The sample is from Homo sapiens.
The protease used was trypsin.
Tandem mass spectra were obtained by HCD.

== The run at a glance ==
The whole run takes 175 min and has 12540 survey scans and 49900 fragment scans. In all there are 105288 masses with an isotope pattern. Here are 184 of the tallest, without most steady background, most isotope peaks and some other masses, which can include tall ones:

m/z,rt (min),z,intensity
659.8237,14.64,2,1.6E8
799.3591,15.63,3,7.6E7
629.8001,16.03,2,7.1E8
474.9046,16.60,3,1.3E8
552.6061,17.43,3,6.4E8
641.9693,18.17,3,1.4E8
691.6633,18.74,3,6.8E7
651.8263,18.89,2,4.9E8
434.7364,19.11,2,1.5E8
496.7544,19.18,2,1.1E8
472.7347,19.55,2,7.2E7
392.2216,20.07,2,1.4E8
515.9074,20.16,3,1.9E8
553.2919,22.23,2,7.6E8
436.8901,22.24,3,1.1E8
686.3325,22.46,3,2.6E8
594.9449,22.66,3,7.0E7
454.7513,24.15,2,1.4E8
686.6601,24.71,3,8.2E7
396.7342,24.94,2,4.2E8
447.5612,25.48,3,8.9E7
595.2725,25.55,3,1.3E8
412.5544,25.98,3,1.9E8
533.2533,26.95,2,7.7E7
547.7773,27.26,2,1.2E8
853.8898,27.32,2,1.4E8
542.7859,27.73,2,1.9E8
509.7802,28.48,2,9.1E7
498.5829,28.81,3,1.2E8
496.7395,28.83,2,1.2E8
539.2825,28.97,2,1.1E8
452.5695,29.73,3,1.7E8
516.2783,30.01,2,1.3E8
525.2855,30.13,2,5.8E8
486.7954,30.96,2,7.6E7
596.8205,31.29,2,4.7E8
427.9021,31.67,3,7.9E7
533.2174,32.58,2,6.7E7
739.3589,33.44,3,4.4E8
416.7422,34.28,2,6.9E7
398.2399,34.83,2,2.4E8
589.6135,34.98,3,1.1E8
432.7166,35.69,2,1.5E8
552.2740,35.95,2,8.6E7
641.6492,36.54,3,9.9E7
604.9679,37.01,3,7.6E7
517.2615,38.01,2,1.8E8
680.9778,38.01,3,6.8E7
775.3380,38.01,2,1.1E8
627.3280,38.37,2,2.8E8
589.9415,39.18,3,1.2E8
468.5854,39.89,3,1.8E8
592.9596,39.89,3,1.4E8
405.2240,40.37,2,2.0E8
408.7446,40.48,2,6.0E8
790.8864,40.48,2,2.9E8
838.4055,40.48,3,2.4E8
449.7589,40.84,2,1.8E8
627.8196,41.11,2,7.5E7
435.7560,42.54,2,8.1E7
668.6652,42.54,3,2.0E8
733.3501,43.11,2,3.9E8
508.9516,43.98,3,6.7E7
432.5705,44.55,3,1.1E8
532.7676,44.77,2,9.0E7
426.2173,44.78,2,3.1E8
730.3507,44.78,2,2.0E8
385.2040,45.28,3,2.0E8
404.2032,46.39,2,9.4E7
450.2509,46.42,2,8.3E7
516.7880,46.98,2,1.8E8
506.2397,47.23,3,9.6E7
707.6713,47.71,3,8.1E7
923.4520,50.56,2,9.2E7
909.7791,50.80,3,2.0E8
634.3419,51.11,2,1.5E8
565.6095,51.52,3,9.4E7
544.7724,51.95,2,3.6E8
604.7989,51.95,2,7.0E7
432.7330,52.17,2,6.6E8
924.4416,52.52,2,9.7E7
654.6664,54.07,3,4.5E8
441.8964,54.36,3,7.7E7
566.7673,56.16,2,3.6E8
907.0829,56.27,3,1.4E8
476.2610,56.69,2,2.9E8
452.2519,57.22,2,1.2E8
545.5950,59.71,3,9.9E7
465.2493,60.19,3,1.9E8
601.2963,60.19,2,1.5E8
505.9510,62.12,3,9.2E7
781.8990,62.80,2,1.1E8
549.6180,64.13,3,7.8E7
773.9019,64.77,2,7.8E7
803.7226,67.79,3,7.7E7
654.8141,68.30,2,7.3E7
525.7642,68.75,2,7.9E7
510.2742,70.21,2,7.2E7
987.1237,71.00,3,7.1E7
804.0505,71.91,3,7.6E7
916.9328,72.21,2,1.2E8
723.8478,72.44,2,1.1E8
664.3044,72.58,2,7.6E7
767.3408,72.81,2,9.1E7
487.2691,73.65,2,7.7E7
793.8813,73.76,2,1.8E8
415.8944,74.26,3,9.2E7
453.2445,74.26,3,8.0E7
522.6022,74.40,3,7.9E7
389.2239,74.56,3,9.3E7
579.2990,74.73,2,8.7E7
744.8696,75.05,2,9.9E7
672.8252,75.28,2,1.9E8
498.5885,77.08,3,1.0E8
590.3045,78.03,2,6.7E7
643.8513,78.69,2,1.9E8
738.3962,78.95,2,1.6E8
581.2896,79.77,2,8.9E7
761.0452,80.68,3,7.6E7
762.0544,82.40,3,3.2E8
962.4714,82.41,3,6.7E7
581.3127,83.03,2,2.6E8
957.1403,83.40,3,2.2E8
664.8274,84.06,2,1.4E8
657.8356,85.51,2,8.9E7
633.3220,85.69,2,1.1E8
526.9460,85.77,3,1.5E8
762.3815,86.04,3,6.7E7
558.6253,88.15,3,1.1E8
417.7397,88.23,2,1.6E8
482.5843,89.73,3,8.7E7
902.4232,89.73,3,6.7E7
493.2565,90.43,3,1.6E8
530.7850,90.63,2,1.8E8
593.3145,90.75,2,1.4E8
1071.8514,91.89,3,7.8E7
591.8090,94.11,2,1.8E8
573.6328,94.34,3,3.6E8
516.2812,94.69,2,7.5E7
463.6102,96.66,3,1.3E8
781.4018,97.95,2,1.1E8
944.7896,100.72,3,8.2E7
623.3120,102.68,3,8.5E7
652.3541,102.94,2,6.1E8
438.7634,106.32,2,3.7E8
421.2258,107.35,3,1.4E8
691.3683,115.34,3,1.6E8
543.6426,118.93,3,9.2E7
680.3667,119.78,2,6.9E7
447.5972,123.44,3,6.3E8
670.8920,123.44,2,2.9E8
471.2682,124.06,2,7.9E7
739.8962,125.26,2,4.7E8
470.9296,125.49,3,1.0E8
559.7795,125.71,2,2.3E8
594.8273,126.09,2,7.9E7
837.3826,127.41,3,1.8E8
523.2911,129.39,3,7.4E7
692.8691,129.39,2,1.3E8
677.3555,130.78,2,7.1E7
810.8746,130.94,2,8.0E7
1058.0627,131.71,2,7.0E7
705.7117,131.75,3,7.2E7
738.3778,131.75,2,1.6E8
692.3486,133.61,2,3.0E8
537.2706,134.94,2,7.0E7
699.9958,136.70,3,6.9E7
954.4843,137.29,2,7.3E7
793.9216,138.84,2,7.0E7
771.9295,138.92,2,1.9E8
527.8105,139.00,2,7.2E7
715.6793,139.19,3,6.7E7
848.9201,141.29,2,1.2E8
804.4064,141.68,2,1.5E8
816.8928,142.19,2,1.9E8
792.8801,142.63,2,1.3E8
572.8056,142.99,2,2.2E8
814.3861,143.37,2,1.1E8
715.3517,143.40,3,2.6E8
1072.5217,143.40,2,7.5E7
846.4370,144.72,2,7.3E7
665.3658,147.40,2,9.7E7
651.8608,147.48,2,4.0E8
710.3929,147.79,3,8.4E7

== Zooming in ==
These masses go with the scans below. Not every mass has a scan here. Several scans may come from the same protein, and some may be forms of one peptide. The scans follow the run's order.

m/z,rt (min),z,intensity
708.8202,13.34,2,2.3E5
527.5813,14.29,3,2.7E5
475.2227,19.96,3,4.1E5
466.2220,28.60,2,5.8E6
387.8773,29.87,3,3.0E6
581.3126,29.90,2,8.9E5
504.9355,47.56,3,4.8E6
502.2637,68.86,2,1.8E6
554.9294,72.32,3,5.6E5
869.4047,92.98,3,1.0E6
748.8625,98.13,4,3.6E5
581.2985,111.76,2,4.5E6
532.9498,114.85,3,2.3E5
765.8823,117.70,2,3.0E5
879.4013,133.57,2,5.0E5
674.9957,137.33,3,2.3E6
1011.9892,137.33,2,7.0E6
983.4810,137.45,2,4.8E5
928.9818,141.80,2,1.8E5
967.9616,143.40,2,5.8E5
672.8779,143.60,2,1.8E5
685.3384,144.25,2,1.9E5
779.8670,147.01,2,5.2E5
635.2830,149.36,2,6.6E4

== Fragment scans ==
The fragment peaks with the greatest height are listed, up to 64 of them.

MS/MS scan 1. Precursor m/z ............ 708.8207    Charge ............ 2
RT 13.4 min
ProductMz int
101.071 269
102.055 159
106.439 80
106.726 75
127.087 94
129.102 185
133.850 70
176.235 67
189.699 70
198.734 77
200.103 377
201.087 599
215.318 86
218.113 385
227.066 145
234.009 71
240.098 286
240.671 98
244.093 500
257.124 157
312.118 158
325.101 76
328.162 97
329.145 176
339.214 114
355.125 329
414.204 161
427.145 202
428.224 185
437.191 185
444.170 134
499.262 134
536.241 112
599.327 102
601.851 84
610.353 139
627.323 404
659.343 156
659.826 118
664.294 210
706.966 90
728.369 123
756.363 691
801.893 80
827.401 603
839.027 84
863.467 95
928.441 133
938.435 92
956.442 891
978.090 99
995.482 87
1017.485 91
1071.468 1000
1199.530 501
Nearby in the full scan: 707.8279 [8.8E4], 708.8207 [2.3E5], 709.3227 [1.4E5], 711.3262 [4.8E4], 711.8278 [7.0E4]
Call: ARAEAQEAEDQQA [99%]
Protein: ProSAAS (PCSK1N, Q9UHG2)
Fragment assignments: y_2 +QA (218.113), b_4 (428.224), b_5 +A (499.262), b_6 +Q (627.323), b_7 +E (756.363), b_8 +A (827.401), b_8^2 (414.204), b_9 +E (956.442), b_10 +D (1071.468), b_10^2 (536.241), b_11 +Q (1199.530), b_12^2 +Q (664.294), y_2-18 (200.103), y_2-17 (201.087), y_3-18 (328.162), y_3-17 (329.145), y_4-17 (444.170), b_9-18 (938.435), a_6 (599.327), a_7 (728.369), int(DQ) (244.093), int(QQ) (257.124), immonium Q (101.071), immonium E (102.055)

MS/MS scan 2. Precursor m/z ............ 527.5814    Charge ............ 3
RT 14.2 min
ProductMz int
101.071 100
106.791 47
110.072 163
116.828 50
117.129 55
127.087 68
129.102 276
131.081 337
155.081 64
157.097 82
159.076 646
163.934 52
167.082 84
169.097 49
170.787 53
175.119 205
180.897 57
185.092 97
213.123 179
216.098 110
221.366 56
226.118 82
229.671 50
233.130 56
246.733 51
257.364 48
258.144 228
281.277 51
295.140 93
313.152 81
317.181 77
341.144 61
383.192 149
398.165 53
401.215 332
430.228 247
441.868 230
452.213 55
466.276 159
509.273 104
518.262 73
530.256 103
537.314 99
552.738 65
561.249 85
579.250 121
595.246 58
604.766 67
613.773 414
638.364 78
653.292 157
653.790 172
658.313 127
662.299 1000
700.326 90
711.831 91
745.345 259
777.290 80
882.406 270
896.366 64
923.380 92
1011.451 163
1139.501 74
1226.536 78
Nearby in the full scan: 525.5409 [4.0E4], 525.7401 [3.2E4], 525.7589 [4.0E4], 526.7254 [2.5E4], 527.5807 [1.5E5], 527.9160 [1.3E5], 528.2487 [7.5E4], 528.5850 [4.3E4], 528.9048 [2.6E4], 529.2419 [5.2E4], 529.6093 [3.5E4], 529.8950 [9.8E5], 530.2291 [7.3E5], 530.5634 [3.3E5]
Call: SAVPSQEHSQEPER [99%]
Protein: Adenylate cyclase type 2 (ADCY2, Q08462)
Fragment assignments: y_1 +R (175.119), y_3 +PE (401.215), y_4 +E (530.256), y_5 +Q (658.313), y_6 +S (745.345), y_7 +H (882.406), y_8 +E (1011.451), y_9 +Q (1139.501), y_10 +S (1226.536), y_10^2 (613.773), y_11^2 +P (662.299), y_11^3 (441.868), y_12^2 +V (711.831), b_2 +SA (159.076), b_3 +V (258.144), y_9-18^2 (561.249), y_10-18^2 (604.766), y_11-18^2 (653.292), y_11-17^2 (653.790), a_2 (131.081), int(PS-28) (157.097), int(PS-18) (167.082), int(PS) (185.092), int(SQ) (216.098), int(PSQ-18) (295.140), int(PSQ) (313.152), int(PSQEH) (579.250), immonium Q (101.071), immonium H (110.072)

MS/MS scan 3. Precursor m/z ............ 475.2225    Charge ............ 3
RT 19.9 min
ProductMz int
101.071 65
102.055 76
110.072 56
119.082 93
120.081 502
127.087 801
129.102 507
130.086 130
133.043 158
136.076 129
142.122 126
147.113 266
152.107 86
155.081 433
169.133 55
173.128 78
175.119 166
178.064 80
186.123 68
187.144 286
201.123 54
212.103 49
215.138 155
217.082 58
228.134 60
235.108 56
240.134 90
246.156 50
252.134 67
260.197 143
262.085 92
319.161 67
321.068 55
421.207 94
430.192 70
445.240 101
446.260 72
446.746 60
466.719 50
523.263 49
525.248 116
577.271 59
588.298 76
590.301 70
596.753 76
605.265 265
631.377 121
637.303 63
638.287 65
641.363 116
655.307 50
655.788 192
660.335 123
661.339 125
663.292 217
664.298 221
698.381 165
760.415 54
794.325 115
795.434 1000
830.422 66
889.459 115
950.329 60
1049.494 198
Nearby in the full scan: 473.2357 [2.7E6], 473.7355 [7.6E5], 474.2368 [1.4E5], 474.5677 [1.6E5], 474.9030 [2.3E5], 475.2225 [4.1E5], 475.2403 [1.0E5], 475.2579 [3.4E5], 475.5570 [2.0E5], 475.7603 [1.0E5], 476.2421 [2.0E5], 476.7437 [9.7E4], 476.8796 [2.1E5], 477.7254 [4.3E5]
Call: LTC[Carbamidomethyl]C[Carbamidomethyl]EEGKGELK [50%] / LTC[Carbamidomethyl]C[Carbamidomethyl]EEGKGEIK [50%]
I/L variants: identical fragment masses.
Protein: Kalirin (KALRN, O60229) (or a close relative)
Fragment assignments for the first candidate: y_1 +K (147.113), y_2 +L (260.197), y_4 +GE (446.260), y_6 +GK (631.377), y_7 +E (760.415), y_8 +E (889.459), y_9 +C[Carbamidomethyl] (1049.494), y_9^2 (525.248), y_10^2 +C[Carbamidomethyl] (605.265), y_11^2 +T (655.788), b_2 +LT (215.138), y_1-18 (129.102), y_1-17 (130.086), y_10-17^2 (596.753), a_2 (187.144), immonium E (102.055), immonium C(cam) (133.043)

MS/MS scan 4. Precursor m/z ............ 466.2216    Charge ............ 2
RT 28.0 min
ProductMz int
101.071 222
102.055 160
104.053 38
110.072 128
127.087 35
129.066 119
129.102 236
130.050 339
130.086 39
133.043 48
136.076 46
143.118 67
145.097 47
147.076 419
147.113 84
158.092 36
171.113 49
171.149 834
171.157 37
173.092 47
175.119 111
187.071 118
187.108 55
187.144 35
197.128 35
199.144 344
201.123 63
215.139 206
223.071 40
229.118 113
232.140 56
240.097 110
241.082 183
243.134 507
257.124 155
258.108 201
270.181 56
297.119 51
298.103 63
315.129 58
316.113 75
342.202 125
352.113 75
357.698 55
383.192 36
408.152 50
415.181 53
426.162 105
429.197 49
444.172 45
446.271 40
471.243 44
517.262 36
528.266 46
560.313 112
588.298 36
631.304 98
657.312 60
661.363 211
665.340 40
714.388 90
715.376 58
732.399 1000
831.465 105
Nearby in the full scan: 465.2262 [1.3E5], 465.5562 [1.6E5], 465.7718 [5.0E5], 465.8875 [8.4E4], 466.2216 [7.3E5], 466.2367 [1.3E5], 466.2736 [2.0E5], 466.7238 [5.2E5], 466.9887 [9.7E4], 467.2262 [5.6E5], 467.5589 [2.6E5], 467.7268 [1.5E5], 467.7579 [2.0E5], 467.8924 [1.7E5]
Call: EGEDLIQQ [90%]
Protein: Kalirin (KALRN, O60229) (or a close relative)
Fragment assignments: y_1 +Q (147.076), b_2 +EG (187.071), b_3 +E (316.113), b_6 +DLI (657.312), y_1-18 (129.066), y_1-17 (130.050), y_2-18 (257.124), y_2-17 (258.108), b_3-18 (298.103), a_1 (102.055), immonium Q (101.071)

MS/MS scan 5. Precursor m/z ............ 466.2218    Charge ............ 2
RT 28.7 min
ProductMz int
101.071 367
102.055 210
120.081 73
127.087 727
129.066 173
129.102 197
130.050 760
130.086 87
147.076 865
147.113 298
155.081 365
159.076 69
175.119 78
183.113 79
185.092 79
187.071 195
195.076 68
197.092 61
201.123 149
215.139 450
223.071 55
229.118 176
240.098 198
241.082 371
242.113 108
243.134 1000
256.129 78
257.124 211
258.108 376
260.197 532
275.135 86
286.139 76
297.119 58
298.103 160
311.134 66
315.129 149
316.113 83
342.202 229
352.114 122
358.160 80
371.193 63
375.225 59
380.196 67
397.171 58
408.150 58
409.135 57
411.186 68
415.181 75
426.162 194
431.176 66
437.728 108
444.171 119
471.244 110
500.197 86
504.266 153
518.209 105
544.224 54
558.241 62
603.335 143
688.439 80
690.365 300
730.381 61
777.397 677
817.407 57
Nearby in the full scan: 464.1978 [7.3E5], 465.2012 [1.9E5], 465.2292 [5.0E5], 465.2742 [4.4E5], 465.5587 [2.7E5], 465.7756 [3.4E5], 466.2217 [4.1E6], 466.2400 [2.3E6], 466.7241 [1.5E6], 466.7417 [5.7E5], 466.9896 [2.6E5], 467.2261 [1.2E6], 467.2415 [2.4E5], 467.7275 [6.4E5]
Same precursor as scan 4. Shared peaks include scan 4's b_2, b_3 and y_1.
Call: EGEDLIQQ [90%]
Protein: Kalirin (KALRN, O60229) (or a close relative)
Fragment assignments: y_1 +Q (147.076), y_2 +Q (275.135), b_2 +EG (187.071), b_3 +E (316.113), b_5 +DL (544.224), y_1-18 (129.066), y_1-17 (130.050), y_2-18 (257.124), y_2-17 (258.108), y_3-17 (371.193), b_3-18 (298.103), a_1 (102.055), a_2 (159.076), int(DLI) (342.202), int(EDL) (358.160), int(GEDL) (415.181), int(EDLI) (471.244), immonium Q (101.071)

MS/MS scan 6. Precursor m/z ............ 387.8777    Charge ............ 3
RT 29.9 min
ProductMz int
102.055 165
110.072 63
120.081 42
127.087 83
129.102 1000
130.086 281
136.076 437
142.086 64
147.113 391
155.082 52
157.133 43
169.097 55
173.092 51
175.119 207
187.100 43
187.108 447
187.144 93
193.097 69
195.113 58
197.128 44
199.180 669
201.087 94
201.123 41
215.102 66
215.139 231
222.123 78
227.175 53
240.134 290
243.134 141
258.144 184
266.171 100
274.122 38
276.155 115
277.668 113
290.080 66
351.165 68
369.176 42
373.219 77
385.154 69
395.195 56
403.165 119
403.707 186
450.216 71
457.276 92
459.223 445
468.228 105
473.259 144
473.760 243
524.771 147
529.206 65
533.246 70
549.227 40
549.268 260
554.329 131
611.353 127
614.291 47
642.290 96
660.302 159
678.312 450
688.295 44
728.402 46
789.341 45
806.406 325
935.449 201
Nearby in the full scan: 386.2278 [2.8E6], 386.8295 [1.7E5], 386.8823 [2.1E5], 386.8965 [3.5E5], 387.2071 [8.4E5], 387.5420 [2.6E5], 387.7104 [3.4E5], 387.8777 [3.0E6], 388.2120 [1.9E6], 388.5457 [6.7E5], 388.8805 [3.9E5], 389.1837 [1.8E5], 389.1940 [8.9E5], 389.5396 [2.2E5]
Call: LIEKEC[Carbamidomethyl]LEK [99%]
Protein: SURP and G-patch domain-containing protein 2 (SUGP2, Q8IX01)
Fragment assignments: y_1 +K (147.113), y_2 +E (276.155), y_4 +C[Carbamidomethyl]L (549.268), y_5 +E (678.312), y_6 +K (806.406), y_6^2 (403.707), y_7 +E (935.449), y_7^2 (468.228), y_8^2 +I (524.771), b_2 +LI (227.175), y_1-18 (129.102), y_1-17 (130.086), y_2-18 (258.144), y_5-18 (660.302), y_6-17^2 (395.195), y_7-18^2 (459.223), a_2 (199.180), int(IE-28) (215.139), int(IE) (243.134), int(C[Carbamidomethyl]L) (274.122), int(EC[Carbamidomethyl]) (290.080), int(EC[Carbamidomethyl]L-18) (385.154), int(EC[Carbamidomethyl]L) (403.165), immonium E (102.055)

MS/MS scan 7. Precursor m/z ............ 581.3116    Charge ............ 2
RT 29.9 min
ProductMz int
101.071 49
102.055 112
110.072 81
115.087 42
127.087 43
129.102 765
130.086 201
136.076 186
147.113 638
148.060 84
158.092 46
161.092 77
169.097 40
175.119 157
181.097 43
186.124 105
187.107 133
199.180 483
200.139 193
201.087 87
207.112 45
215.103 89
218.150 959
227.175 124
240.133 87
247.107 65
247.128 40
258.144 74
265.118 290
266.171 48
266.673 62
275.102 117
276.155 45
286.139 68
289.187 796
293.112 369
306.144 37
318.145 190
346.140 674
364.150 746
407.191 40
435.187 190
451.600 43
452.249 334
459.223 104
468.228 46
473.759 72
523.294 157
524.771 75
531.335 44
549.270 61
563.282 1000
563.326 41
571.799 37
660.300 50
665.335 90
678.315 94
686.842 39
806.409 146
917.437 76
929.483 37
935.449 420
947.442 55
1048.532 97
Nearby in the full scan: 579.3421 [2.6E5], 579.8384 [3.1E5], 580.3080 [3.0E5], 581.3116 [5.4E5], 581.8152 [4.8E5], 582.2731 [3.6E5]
Same neutral mass as scan 6, at another charge and at about the same time. The peaks in common include that scan's y_1, y_2, y_4, y_5, y_6, y_7, y_7^2 and y_8^2.
Call: LIEKEC[Carbamidomethyl]LEK [99%]
Protein: SURP and G-patch domain-containing protein 2 (SUGP2, Q8IX01)
Fragment assignments: y_1 +K (147.113), y_2 +E (276.155), y_4 +C[Carbamidomethyl]L (549.270), y_5 +E (678.315), y_6 +K (806.409), y_7 +E (935.449), y_7^2 (468.228), y_8 +I (1048.532), y_8^2 (524.771), b_2 +LI (227.175), y_1-18 (129.102), y_1-17 (130.086), y_2-18 (258.144), y_5-18 (660.300), y_7-18 (917.437), y_7-18^2 (459.223), a_2 (199.180), immonium E (102.055)

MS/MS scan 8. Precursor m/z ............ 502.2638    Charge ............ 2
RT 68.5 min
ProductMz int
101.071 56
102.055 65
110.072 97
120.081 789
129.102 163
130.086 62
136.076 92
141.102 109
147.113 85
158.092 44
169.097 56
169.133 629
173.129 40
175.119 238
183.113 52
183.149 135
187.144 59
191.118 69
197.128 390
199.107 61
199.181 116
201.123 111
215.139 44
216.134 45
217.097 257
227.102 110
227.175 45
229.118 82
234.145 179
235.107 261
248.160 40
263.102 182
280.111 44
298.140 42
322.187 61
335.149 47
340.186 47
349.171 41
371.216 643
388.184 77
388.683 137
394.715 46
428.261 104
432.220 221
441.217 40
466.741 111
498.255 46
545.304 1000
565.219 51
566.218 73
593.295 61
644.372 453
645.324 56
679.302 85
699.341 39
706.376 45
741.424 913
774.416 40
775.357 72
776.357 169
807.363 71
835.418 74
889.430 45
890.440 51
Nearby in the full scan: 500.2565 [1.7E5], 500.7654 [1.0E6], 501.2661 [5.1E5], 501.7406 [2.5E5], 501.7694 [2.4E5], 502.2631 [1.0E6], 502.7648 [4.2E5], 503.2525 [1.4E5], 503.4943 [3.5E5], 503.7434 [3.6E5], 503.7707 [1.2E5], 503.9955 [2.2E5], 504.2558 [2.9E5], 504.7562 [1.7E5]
Call: FDPVIQER [99%]
Protein: Creatine kinase U-type, mitochondrial (CKMT1A, P12532)
Fragment assignments: y_1 +R (175.119), y_3 +QE (432.220), y_4 +I (545.304), y_5 +V (644.372), y_6 +P (741.424), y_6^2 (371.216), b_2 +FD (263.102), y_1-17 (158.092), b_4-18 (441.217), a_2 (235.107), int(PV-28) (169.133), int(PV) (197.128), immonium Q (101.071), immonium E (102.055), immonium F (120.081)

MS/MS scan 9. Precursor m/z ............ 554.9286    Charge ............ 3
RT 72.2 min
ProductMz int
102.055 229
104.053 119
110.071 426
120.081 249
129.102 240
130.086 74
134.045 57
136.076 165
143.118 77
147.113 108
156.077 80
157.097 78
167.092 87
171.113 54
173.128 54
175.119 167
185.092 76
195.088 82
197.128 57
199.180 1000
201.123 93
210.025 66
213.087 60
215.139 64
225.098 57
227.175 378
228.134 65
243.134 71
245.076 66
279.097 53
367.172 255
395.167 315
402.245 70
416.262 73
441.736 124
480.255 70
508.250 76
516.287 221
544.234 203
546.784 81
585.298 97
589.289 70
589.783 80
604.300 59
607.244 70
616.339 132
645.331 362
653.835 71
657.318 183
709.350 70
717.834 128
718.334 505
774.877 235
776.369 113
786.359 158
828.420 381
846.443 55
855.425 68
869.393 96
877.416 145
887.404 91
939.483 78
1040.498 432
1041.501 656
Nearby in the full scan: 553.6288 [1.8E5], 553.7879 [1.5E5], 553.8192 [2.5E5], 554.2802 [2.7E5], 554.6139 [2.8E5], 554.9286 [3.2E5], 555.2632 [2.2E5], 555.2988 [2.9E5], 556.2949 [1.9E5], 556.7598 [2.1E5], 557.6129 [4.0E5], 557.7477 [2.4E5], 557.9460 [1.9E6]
Call: EREEIETMENLNR [99%]
Protein: Adenylate cyclase type 2 (ADCY2, Q08462)
Fragment assignments: y_1 +R (175.119), y_3 +LN (402.245), y_4 +N (516.287), y_5 +E (645.331), y_6 +M (776.369), y_7 +T (877.416), b_4 (544.234), b_5 +I (657.318), b_6 +E (786.359), b_7 +T (887.404), b_7-18 (869.393), a_1 (102.055), immonium M (104.053)

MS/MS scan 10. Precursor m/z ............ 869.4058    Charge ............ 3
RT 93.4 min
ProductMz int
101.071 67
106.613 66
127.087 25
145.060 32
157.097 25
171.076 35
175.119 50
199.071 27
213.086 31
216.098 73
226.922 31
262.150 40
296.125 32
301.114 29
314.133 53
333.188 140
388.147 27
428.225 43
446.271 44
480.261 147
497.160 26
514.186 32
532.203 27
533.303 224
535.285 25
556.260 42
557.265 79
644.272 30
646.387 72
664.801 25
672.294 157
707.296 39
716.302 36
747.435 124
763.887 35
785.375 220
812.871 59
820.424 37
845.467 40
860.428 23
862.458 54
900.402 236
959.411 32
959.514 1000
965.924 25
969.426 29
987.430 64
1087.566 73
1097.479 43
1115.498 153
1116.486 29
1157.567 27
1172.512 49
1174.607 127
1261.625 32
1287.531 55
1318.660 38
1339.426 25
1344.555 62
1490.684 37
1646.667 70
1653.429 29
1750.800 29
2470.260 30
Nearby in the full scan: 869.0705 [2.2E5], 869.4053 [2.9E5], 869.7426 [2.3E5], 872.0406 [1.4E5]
Call: RDGVEDIDSQGDGSSQPDTISIASR with an M+1 precursor [99%]
Protein: Kalirin (KALRN, O60229)
Fragment assignments: y_1 +R (175.119), y_2 +S (262.150), y_3 +A (333.188), y_4 +I (446.271), y_5 +S (533.303), y_6 +I (646.387), y_7 +T (747.435), y_8 +D (862.458), y_9 +P (959.514), y_9^2 (480.261), y_10 +Q (1087.566), y_11 +S (1174.607), y_12 +S (1261.625), y_13 +G (1318.660), y_15 +GD (1490.684), b_4 (428.225), b_5 +E (557.265), b_6 +D (672.294), b_7 +I (785.375), b_8 +D (900.402), b_9 +S (987.430), b_10 +Q (1115.498), b_11 +G (1172.512), b_12 +D (1287.531), b_12^2 (644.272), b_13 +G (1344.555), b_14^2 +S (716.302), b_16 +SQ (1646.667), y_10-18^2 (535.285), y_11-17 (1157.567), b_9-18 (969.426), b_10-18 (1097.479), b_14-18^2 (707.296), int(GS) (145.060), int(GV) (157.097), int(PD) (213.086), int(SQ) (216.098), int(PDT-18) (296.125), int(QGD) (301.114), int(PDT) (314.133), int(DSQG) (388.147), immonium Q (101.071)

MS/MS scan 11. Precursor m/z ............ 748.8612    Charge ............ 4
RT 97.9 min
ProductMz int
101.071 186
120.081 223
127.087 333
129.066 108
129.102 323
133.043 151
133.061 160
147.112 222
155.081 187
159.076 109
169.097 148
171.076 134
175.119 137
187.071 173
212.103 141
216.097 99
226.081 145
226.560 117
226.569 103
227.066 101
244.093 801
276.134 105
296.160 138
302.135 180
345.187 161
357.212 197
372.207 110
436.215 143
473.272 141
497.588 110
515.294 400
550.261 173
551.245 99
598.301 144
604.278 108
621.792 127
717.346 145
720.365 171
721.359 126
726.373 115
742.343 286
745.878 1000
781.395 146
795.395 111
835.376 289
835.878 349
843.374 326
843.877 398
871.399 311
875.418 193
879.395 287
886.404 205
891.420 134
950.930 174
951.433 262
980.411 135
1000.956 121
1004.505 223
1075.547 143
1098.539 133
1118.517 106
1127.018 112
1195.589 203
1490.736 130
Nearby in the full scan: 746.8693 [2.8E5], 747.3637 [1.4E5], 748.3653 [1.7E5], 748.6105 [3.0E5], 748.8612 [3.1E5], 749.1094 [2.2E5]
Call: GSLKDPAGC[Carbamidomethyl]LNEGMAPPTPPKNPEEEQK with an M+1 precursor [90%]
Protein: Kalirin (KALRN, O60229)
Fragment assignments: y_1 +K (147.112), y_9 (1098.539), y_10 +P (1195.589), y_10^2 (598.301), y_13 +PPT (1490.736), y_13^2 (745.878), y_13^3 (497.588), y_14^2 +A (781.395), y_16^2 +GM (875.418), b_8 (726.373), b_9 +C[Carbamidomethyl] (886.404), b_12^2 +LNE (621.792), y_1-18 (129.102), b_15-18^2 (742.343), int(PPT) (296.160), int(LKD) (357.212), immonium Q (101.071), immonium C(cam) (133.043)

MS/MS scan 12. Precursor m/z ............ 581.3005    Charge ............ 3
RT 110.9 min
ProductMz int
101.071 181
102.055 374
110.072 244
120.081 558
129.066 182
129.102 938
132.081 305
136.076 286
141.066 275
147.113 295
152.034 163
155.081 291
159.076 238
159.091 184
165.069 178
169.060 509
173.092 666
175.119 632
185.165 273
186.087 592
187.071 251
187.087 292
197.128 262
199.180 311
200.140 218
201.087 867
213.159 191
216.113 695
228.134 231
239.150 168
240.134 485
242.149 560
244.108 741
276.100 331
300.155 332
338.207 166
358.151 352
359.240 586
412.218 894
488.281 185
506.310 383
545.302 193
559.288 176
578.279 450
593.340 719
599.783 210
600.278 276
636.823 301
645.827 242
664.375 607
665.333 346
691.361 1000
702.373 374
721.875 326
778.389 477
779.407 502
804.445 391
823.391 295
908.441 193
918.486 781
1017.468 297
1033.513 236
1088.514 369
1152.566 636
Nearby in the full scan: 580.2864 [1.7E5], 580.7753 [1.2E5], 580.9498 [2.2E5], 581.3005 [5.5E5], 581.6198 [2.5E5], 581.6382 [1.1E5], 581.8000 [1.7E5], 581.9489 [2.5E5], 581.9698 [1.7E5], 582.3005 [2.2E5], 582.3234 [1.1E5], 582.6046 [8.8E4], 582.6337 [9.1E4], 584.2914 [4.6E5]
Call: AEVLLQAGHYDADAIR [99%]
Protein: Kalirin (KALRN, O60229)
Fragment assignments: y_1 +R (175.119), y_3 +AI (359.240), y_5 +AD (545.302), y_7 +YD (823.391), y_9 +GH (1017.468), y_10 +A (1088.514), y_12^2 +LQ (665.333), y_13^2 +L (721.875), b_2 +AE (201.087), b_3 +V (300.155), y_11-18^2 (599.783), y_11-17^2 (600.278), a_2 (173.092), int(GHY) (358.151), immonium Q (101.071), immonium E (102.055), immonium H (110.072), immonium Y (136.076)
Another precursor seems to contribute: GQM[Oxidation]QKPFEDASFALR (3+), giving b_2 (186.087), y_4 (506.310), y_5 (593.340), y_6 (664.375), y_7 (779.407), y_8 (908.441), y_10 (1152.566)

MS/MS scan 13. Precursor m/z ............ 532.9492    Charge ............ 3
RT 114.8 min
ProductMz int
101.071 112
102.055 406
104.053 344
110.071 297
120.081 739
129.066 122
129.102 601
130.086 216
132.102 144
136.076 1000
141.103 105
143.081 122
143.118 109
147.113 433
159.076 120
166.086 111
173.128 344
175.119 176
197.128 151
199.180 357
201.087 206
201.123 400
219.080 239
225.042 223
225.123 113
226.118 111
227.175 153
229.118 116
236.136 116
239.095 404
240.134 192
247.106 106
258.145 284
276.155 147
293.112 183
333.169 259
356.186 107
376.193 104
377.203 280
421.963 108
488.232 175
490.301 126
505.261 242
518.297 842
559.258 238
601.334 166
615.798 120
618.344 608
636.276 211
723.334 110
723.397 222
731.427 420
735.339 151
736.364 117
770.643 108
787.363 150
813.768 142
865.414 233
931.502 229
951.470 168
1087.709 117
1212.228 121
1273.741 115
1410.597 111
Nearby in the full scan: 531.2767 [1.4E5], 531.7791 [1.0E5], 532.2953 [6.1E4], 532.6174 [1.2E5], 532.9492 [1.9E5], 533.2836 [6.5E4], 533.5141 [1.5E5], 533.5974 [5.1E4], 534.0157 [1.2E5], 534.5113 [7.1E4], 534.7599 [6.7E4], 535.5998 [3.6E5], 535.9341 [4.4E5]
Call: KEFIM[Oxidation]AELLQTEK with an M+1 precursor [50%] / KEFIM[Oxidation]AELIQTEK with an M+1 precursor [50%]
I/L variants: identical fragment masses.
Protein: Kalirin (KALRN, O60229) (or a close relative)
Fragment assignments for the first candidate: y_1 +K (147.113), y_2 +E (276.155), y_3 +T (377.203), y_4 +Q (505.261), y_5 +L (618.344), y_6 +L (731.427), y_8 +AE (931.502), b_2 +KE (258.145), b_4 +FI (518.297), b_5^2 +M[Oxidation] (333.169), b_6 +A (736.364), b_7 +E (865.414), y_1-18 (129.102), y_1-17 (130.086), y_4-17 (488.232), b_2-18 (240.134), b_5-64 (601.334), a_4 (490.301), immonium Q (101.071), immonium E (102.055), immonium M (104.053), immonium F (120.081)

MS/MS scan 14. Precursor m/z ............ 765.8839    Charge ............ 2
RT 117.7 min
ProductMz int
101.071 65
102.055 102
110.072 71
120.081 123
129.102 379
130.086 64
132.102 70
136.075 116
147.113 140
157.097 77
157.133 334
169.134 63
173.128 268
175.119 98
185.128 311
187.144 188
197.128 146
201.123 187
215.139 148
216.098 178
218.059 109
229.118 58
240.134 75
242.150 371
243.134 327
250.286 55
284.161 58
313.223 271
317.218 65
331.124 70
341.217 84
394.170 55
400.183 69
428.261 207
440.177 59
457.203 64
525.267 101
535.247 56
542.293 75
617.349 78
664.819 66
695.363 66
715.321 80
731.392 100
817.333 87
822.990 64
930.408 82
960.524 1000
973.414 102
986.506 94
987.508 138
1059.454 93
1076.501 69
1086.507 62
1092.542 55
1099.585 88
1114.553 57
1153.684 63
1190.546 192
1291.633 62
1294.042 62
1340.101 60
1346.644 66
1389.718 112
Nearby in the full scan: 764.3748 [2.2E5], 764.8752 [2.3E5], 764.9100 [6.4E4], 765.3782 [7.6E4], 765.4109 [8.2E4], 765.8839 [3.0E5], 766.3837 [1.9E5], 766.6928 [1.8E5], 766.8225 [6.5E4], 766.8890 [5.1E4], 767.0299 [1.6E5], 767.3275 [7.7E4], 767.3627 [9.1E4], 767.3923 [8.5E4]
Call: ALGVNTEDNKDLEL [99%]
Protein: Kalirin (KALRN, O60229)
Fragment assignments: y_1 +L (132.102), y_5 (617.349), y_6 +N (731.392), y_9 +TED (1076.501), y_10 +N (1190.546), y_12 +GV (1346.644), b_2 +AL (185.128), b_3 +G (242.150), b_4 +V (341.217), y_2-18 (243.134), y_12-18^2 (664.819), a_2 (157.133), a_4 (313.223), immonium E (102.055)

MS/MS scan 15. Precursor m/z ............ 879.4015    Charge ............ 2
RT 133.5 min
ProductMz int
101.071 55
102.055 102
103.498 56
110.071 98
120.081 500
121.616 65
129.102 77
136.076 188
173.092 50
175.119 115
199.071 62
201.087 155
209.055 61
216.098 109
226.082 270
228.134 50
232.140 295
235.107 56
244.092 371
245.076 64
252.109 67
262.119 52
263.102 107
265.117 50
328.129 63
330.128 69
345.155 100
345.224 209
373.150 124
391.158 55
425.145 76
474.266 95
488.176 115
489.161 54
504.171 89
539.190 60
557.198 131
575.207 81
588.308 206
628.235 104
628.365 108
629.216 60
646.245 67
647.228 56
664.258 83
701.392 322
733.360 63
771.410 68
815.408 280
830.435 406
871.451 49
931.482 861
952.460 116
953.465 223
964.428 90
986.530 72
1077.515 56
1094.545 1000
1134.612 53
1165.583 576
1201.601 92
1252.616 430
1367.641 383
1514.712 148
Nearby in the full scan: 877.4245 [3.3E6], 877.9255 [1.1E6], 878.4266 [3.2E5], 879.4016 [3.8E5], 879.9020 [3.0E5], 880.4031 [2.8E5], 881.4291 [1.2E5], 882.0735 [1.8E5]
Call: ENFDSAYTELNEIGR [99%]
Protein: Kalirin (KALRN, O60229)
Fragment assignments: y_1 +R (175.119), y_2 +G (232.140), y_3 +I (345.224), y_4 +E (474.266), y_5 +N (588.308), y_6 +L (701.392), y_7 +E (830.435), y_8 +T (931.482), y_9 +Y (1094.545), y_10 +A (1165.583), y_11 +S (1252.616), y_12 +D (1367.641), y_13 +F (1514.712), b_2 +EN (244.092), b_3 +F (391.158), b_6 +DSA (664.258), y_9-17 (1077.515), b_2-18 (226.082), b_3-18 (373.150), b_4-18 (488.176), b_4-17 (489.161), b_5-18 (575.207), b_6-18 (646.245), b_6-17 (647.228), a_1 (102.055), a_2 (216.098), int(LN) (228.134), int(AY) (235.107), int(NF) (262.119), int(FD) (263.102), int(YT) (265.117), immonium F (120.081), immonium Y (136.076)

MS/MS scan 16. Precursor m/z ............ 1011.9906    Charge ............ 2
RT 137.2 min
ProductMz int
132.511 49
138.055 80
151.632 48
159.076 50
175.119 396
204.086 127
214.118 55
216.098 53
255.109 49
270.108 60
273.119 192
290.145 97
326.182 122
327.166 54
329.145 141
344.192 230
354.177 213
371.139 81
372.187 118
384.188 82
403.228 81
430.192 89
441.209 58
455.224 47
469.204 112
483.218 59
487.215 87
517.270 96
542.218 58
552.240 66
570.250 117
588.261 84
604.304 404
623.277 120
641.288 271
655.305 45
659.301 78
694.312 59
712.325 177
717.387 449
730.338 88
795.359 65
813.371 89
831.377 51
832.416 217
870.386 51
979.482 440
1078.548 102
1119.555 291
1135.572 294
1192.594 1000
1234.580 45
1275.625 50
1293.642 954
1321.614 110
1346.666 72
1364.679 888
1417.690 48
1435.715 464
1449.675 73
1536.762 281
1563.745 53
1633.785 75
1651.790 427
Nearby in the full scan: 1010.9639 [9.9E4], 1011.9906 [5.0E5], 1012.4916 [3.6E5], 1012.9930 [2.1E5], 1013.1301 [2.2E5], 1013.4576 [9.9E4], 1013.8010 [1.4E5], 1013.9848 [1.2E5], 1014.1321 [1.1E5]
Call: GTGGVDTAATGGVFDISNLDR [99%]
Protein: Creatine kinase U-type, mitochondrial (CKMT1A, P12532)
Fragment assignments: y_1 +R (175.119), y_2 +D (290.145), y_3 +L (403.228), y_4 +N (517.270), y_5 +S (604.304), y_6 +I (717.387), y_7 +D (832.416), y_8 +F (979.482), y_9 +V (1078.548), y_10 +G (1135.572), y_11 +G (1192.594), y_12 +T (1293.642), y_13 +A (1364.679), y_14 +A (1435.715), y_15 +T (1536.762), y_16 +D (1651.790), b_2 +GT (159.076), b_3 +G (216.098), b_4 +G (273.119), b_5 +V (372.187), b_6 +D (487.215), b_7 +T (588.261), b_8 +A (659.301), b_9 +A (730.338), b_10 +T (831.377), y_12-18 (1275.625), y_13-18 (1346.666), y_16-18 (1633.785), b_4-18 (255.109), b_5-18 (354.177), b_6-18 (469.204), b_7-18 (570.250), b_8-18 (641.288), b_9-18 (712.325), b_10-18 (813.371), b_11-18 (870.386), a_5 (344.192), int(GGV) (214.118), int(GGVD) (329.145), int(DISN) (430.192)

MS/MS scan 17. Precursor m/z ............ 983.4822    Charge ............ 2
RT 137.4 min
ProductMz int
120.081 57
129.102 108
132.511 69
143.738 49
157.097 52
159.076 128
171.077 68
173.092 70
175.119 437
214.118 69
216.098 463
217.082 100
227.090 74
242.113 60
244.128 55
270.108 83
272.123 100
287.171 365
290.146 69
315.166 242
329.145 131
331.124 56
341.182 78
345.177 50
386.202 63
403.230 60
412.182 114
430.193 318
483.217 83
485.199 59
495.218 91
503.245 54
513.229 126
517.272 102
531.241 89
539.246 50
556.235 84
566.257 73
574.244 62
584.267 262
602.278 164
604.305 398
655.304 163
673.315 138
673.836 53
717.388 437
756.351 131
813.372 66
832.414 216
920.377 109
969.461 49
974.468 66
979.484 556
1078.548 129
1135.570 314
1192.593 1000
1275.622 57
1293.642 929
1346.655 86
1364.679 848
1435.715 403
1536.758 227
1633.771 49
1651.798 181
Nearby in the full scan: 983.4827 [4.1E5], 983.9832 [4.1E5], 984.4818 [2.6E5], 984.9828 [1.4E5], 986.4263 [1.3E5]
Compared with scan 16, the neutral mass is about 57.02 Da lighter. Recurring here: scan 16's y_9, y_10, y_11, y_12, y_13, y_14, y_15 and y_16. Moved by the same mass: that scan's b_3 to 159.076 (b_2 here), b_4 to 216.098 (b_3 here), b_5 to 315.166 (b_4 here), b_6 to 430.193 (b_5 here), b_7 to 531.241 (b_6 here).
Call: TGGVDTAATGGVFDISNLDR [99%]
Protein: Creatine kinase U-type, mitochondrial (CKMT1A, P12532)
Fragment assignments: y_1 +R (175.119), y_2 +D (290.146), y_3 +L (403.230), y_4 +N (517.272), y_5 +S (604.305), y_6 +I (717.388), y_7 +D (832.414), y_8 +F (979.484), y_9 +V (1078.548), y_10 +G (1135.570), y_11 +G (1192.593), y_12 +T (1293.642), y_13 +A (1364.679), y_14 +A (1435.715), y_15 +T (1536.758), y_16 +D (1651.798), b_2 +TG (159.076), b_3 +G (216.098), b_4 +V (315.166), b_5 +D (430.193), b_6 +T (531.241), b_7 +A (602.278), b_8 +A (673.315), y_3-17 (386.202), y_12-18 (1275.622), y_13-18^2 (673.836), y_16-18 (1633.771), b_5-18 (412.182), b_6-18 (513.229), b_7-18 (584.267), b_8-18 (655.304), b_9-18 (756.351), b_10-18 (813.372), b_12-18 (969.461), a_4 (287.171), a_6 (503.245), precursor-18^2 (974.468), int(GV-28) (129.102), int(GV) (157.097), int(TA) (173.092), int(GGV) (214.118), int(DT) (217.082), int(TAA) (244.128), int(GVD) (272.123), int(GGVD) (329.145), int(TAAT) (345.177), immonium F (120.081)

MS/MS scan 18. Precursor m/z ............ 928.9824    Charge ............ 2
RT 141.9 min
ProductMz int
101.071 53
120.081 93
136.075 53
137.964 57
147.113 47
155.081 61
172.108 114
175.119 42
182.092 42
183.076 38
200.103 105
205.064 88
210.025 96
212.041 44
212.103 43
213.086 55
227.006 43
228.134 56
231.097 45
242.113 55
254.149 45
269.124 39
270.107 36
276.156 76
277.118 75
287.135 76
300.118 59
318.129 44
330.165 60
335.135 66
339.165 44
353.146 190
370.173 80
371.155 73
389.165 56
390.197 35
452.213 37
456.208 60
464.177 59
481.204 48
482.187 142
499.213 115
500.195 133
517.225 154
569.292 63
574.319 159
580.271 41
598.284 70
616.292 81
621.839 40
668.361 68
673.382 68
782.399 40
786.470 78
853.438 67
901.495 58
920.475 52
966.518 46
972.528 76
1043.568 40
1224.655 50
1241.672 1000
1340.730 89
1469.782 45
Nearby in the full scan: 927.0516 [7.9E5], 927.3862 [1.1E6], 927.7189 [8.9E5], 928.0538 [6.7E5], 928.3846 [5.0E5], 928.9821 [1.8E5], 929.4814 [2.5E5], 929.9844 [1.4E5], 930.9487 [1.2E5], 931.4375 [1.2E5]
Call: QASTEVPTAADLVNAIEK [99%]
Protein: Kalirin (KALRN, O60229)
Fragment assignments: y_1 +K (147.113), y_2 +E (276.156), y_5 +NAI (574.319), y_6 +V (673.382), y_7 +L (786.470), y_8 +D (901.495), y_9 +A (972.528), y_10 +A (1043.568), y_12 +PT (1241.672), y_13 +V (1340.730), y_14 +E (1469.782), b_2 +QA (200.103), b_3 +S (287.135), b_5 +TE (517.225), b_6 +V (616.292), y_12-17 (1224.655), b_2-18 (182.092), b_2-17 (183.076), b_3-18 (269.124), b_3-17 (270.107), b_4-18 (370.173), b_4-17 (371.155), b_5-18 (499.213), b_5-17 (500.195), b_6-18 (598.284), a_1 (101.071), a_2 (172.108), precursor-17^2 (920.475), int(TE-18) (213.086), int(TE) (231.097), int(STE-18) (300.118), int(STE) (318.129), int(TEV) (330.165), int(ASTE) (389.165), int(PTAAD) (456.208), int(PTAADL) (569.292)

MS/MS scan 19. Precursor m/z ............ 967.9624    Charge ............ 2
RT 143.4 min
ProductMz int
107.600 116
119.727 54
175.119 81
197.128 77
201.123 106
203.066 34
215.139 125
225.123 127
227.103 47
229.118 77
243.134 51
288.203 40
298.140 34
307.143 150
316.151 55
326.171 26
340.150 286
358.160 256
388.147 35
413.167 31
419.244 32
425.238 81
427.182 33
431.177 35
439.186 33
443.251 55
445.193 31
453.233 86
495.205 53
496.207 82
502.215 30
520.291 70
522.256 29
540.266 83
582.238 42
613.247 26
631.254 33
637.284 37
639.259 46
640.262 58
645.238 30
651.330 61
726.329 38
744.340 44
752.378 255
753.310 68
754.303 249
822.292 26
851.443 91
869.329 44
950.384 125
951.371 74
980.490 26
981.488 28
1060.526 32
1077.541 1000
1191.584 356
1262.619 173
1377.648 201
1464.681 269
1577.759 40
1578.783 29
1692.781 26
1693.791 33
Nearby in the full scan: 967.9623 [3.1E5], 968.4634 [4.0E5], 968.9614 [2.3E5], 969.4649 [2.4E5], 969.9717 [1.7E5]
Call: ELDLSDANPEVTMTMLR [99%]
Protein: Rabankyrin-5 (ANKFY1, Q9P2R3)
Fragment assignments: y_1 +R (175.119), y_2 +L (288.203), y_3 +M (419.244), y_4 +T (520.291), y_5 +M (651.330), y_6 +T (752.378), y_7 +V (851.443), y_8 +E (980.490), y_9 +P (1077.541), y_10 +N (1191.584), y_11 +A (1262.619), y_12 +D (1377.648), y_13 +S (1464.681), y_14 +L (1577.759), y_15 +D (1692.781), b_2 +EL (243.134), b_3 +D (358.160), b_7 (744.340), b_2-18 (225.123), b_3-18 (340.150), b_4-18 (453.233), b_5-18 (540.266), b_7-18 (726.329), a_2 (215.139), int(LS) (201.123), int(SD) (203.066), int(PE) (227.103), int(LD) (229.118), int(DLS-18) (298.140), int(DLS) (316.151), int(PEV) (326.171), int(SDAN) (388.147), int(DLSD) (431.177), y_8 isotope (981.488), y_15 isotope (1693.791)

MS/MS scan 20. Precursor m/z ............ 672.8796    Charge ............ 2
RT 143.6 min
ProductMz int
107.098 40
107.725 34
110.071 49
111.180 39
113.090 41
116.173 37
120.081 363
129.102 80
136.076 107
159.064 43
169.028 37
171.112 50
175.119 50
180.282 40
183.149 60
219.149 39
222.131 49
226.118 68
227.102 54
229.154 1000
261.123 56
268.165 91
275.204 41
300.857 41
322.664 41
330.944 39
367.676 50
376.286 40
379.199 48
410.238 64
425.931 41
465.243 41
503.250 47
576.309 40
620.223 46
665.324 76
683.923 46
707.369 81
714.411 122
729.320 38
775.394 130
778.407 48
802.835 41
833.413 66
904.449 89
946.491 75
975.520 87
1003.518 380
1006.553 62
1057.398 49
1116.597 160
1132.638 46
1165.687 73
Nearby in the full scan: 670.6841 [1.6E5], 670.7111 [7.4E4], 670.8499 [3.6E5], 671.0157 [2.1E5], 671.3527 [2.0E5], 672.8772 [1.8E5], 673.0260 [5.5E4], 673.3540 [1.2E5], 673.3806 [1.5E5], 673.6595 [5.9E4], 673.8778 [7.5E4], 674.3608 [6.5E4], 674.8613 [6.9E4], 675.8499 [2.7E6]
Call: LGPAAEIDHVIPL [99%]
Protein: Kalirin (KALRN, O60229)
Fragment assignments: y_2 +PL (229.154), y_9 (1006.553), b_2 +LG (171.112), b_3 +P (268.165), b_5 +AA (410.238), b_9 (904.449), b_10 +V (1003.518), b_11 +I (1116.597), a_10 (975.520), int(GPA) (226.118), int(IDHV) (465.243), immonium H (110.071)

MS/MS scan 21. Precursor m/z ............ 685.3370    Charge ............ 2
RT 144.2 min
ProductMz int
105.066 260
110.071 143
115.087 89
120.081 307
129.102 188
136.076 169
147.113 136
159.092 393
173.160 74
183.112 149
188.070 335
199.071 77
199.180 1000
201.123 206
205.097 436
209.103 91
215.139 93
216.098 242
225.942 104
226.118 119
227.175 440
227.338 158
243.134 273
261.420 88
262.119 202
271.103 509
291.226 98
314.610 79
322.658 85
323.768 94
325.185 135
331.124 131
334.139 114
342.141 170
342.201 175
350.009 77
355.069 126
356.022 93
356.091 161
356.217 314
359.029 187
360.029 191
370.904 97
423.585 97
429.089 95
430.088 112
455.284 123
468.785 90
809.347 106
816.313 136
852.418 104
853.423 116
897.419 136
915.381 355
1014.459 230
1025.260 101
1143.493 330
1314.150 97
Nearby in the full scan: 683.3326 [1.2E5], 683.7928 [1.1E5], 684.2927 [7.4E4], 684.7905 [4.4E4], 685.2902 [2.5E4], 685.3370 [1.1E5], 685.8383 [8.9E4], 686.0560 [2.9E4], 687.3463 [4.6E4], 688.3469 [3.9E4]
Call: LLEVVDDMLAHD [99%]
Protein: EH domain-containing protein 3 (EHD3, Q9NZN3)
Fragment assignments: y_2 +HD (271.103), y_3 +A (342.141), y_7 (816.313), y_8 +V (915.381), y_9 +V (1014.459), y_10 +E (1143.493), b_2 +LL (227.175), b_3 +E (356.217), b_4 +V (455.284), a_2 (199.180), int(LEV) (342.201), immonium H (110.071)

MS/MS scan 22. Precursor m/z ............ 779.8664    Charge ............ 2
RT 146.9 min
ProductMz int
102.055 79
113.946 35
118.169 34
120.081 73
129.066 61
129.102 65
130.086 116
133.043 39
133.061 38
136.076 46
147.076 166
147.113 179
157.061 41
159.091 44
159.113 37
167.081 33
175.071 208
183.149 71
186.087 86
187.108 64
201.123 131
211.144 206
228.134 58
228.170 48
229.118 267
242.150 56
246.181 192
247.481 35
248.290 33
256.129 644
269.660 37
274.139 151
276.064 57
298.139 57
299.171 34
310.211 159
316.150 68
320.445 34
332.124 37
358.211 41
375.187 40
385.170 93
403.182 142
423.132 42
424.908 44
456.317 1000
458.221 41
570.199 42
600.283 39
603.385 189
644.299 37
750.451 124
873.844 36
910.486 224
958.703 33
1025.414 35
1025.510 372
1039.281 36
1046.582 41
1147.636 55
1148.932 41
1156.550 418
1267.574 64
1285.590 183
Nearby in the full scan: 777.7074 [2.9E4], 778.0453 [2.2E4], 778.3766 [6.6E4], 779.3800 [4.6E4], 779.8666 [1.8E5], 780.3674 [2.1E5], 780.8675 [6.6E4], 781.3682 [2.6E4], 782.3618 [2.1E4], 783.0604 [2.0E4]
Call: SSVEMDC[Carbamidomethyl]FFPLVK [99%]
Protein: Kalirin (KALRN, O60229)
Fragment assignments: y_1 +K (147.113), y_2 +V (246.181), y_4 +PL (456.317), y_5 +F (603.385), y_6 +F (750.451), y_7 +C[Carbamidomethyl] (910.486), y_8 +D (1025.510), y_9 +M (1156.550), y_10 +E (1285.590), b_2 +SS (175.071), b_3 +V (274.139), b_4 +E (403.182), y_1-18 (129.102), y_1-17 (130.086), y_2-18 (228.170), y_10-18 (1267.574), b_2-18 (157.061), b_3-18 (256.129), b_4-18 (385.170), a_2 (147.076), a_4 (375.187), int(SV-28) (159.113), int(PL-28) (183.149), int(SV) (187.108), int(VE-28) (201.123), int(PL) (211.144), int(VE) (229.118), int(DC[Carbamidomethyl]) (276.064), int(SVE-18) (298.139), int(PLV) (310.211), int(SVE) (316.150), int(FPL) (358.211), int(DC[Carbamidomethyl]F) (423.132), int(DC[Carbamidomethyl]FF) (570.199), immonium E (102.055), immonium F (120.081), immonium C(cam) (133.043)

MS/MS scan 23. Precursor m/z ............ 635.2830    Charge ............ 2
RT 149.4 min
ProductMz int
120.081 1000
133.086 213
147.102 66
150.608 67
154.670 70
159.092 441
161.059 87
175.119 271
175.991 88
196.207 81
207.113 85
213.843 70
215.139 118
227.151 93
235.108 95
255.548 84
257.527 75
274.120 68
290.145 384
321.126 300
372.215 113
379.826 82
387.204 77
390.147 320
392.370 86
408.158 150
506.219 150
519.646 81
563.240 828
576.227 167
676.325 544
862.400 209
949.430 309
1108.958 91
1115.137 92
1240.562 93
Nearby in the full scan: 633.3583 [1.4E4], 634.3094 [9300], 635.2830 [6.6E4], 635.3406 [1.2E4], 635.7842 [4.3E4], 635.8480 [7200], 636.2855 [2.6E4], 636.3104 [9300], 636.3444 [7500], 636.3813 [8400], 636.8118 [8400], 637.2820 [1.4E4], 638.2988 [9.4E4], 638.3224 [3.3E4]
Call: [Acetyl]-MFSWLGTDDR [99%]
Protein: EH domain-containing protein 3 (EHD3, Q9NZN3)
Fragment assignments: y_1 +R (175.119), y_2 +D (290.145), y_4 +TD (506.219), y_5 +G (563.240), y_6 +L (676.325), y_7 +W (862.400), y_8 +S (949.430), b_2 +[Acetyl]-MF (321.126), b_3 +S (408.158), b_3-18 (390.147), b_4-18 (576.227), int(FS-28) (207.113), int(FS) (235.108), int(SW) (274.120), int(SWL) (387.204), immonium F (120.081), immonium W (159.092)

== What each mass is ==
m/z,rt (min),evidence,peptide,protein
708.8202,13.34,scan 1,ARAEAQEAEDQQA,PCSK1N
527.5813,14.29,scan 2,SAVPSQEHSQEPER,ADCY2
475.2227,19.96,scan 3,LTC[Carbamidomethyl]C[Carbamidomethyl]EEGKGELK (I or L uncertain),KALRN (or a close relative)
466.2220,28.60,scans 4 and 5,EGEDLIQQ,KALRN (or a close relative)
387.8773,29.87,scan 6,LIEKEC[Carbamidomethyl]LEK,SUGP2
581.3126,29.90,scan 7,LIEKEC[Carbamidomethyl]LEK,SUGP2
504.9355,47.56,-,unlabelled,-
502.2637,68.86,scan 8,FDPVIQER,CKMT1A
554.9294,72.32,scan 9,EREEIETMENLNR,ADCY2
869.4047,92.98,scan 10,RDGVEDIDSQGDGSSQPDTISIASR with an M+1 precursor,KALRN
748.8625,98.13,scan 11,GSLKDPAGC[Carbamidomethyl]LNEGMAPPTPPKNPEEEQK with an M+1 precursor,KALRN
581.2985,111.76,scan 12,AEVLLQAGHYDADAIR,KALRN
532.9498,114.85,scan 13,KEFIM[Oxidation]AELLQTEK with an M+1 precursor (I or L uncertain),KALRN (or a close relative)
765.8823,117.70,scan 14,ALGVNTEDNKDLEL,KALRN
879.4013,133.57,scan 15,ENFDSAYTELNEIGR,KALRN
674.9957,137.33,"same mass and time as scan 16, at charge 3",GTGGVDTAATGGVFDISNLDR,CKMT1A
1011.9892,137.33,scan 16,GTGGVDTAATGGVFDISNLDR,CKMT1A
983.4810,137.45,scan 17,TGGVDTAATGGVFDISNLDR,CKMT1A
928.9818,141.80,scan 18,QASTEVPTAADLVNAIEK,KALRN
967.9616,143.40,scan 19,ELDLSDANPEVTMTMLR,ANKFY1
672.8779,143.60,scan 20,LGPAAEIDHVIPL,KALRN
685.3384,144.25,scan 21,LLEVVDDMLAHD,EHD3
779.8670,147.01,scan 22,SSVEMDC[Carbamidomethyl]FFPLVK,KALRN
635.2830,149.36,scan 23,[Acetyl]-MFSWLGTDDR,EHD3

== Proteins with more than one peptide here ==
- Scans 2 and 9: 2 peptides of Adenylate cyclase type 2 (ADCY2, Q08462). These scans cover residues 841-853 and 952-965 of its 1091 residues.
- Scans 3, 4, 5, 10, 11, 12, 13, 14, 15, 18, 20 and 22: 11 peptides of Kalirin (KALRN, O60229). These scans cover residues 700-707, 963-978, 1039-1051, 1237-1250, 1282-1294, 1429-1440, 1609-1633, 1713-1725, 1864-1881, 1896-1923 and 2678-2692 of its 2986 residues. 3 of the peptides could also come from a close relative.
- Scans 8, 16 and 17: 3 peptides of Creatine kinase U-type, mitochondrial (CKMT1A, P12532). These scans cover residues 122-129 and 354-374 of its 417 residues.
- Scans 21 and 23: 2 peptides of EH domain-containing protein 3 (EHD3, Q9NZN3). These scans cover residues 1-10 and 378-389 of its 535 residues.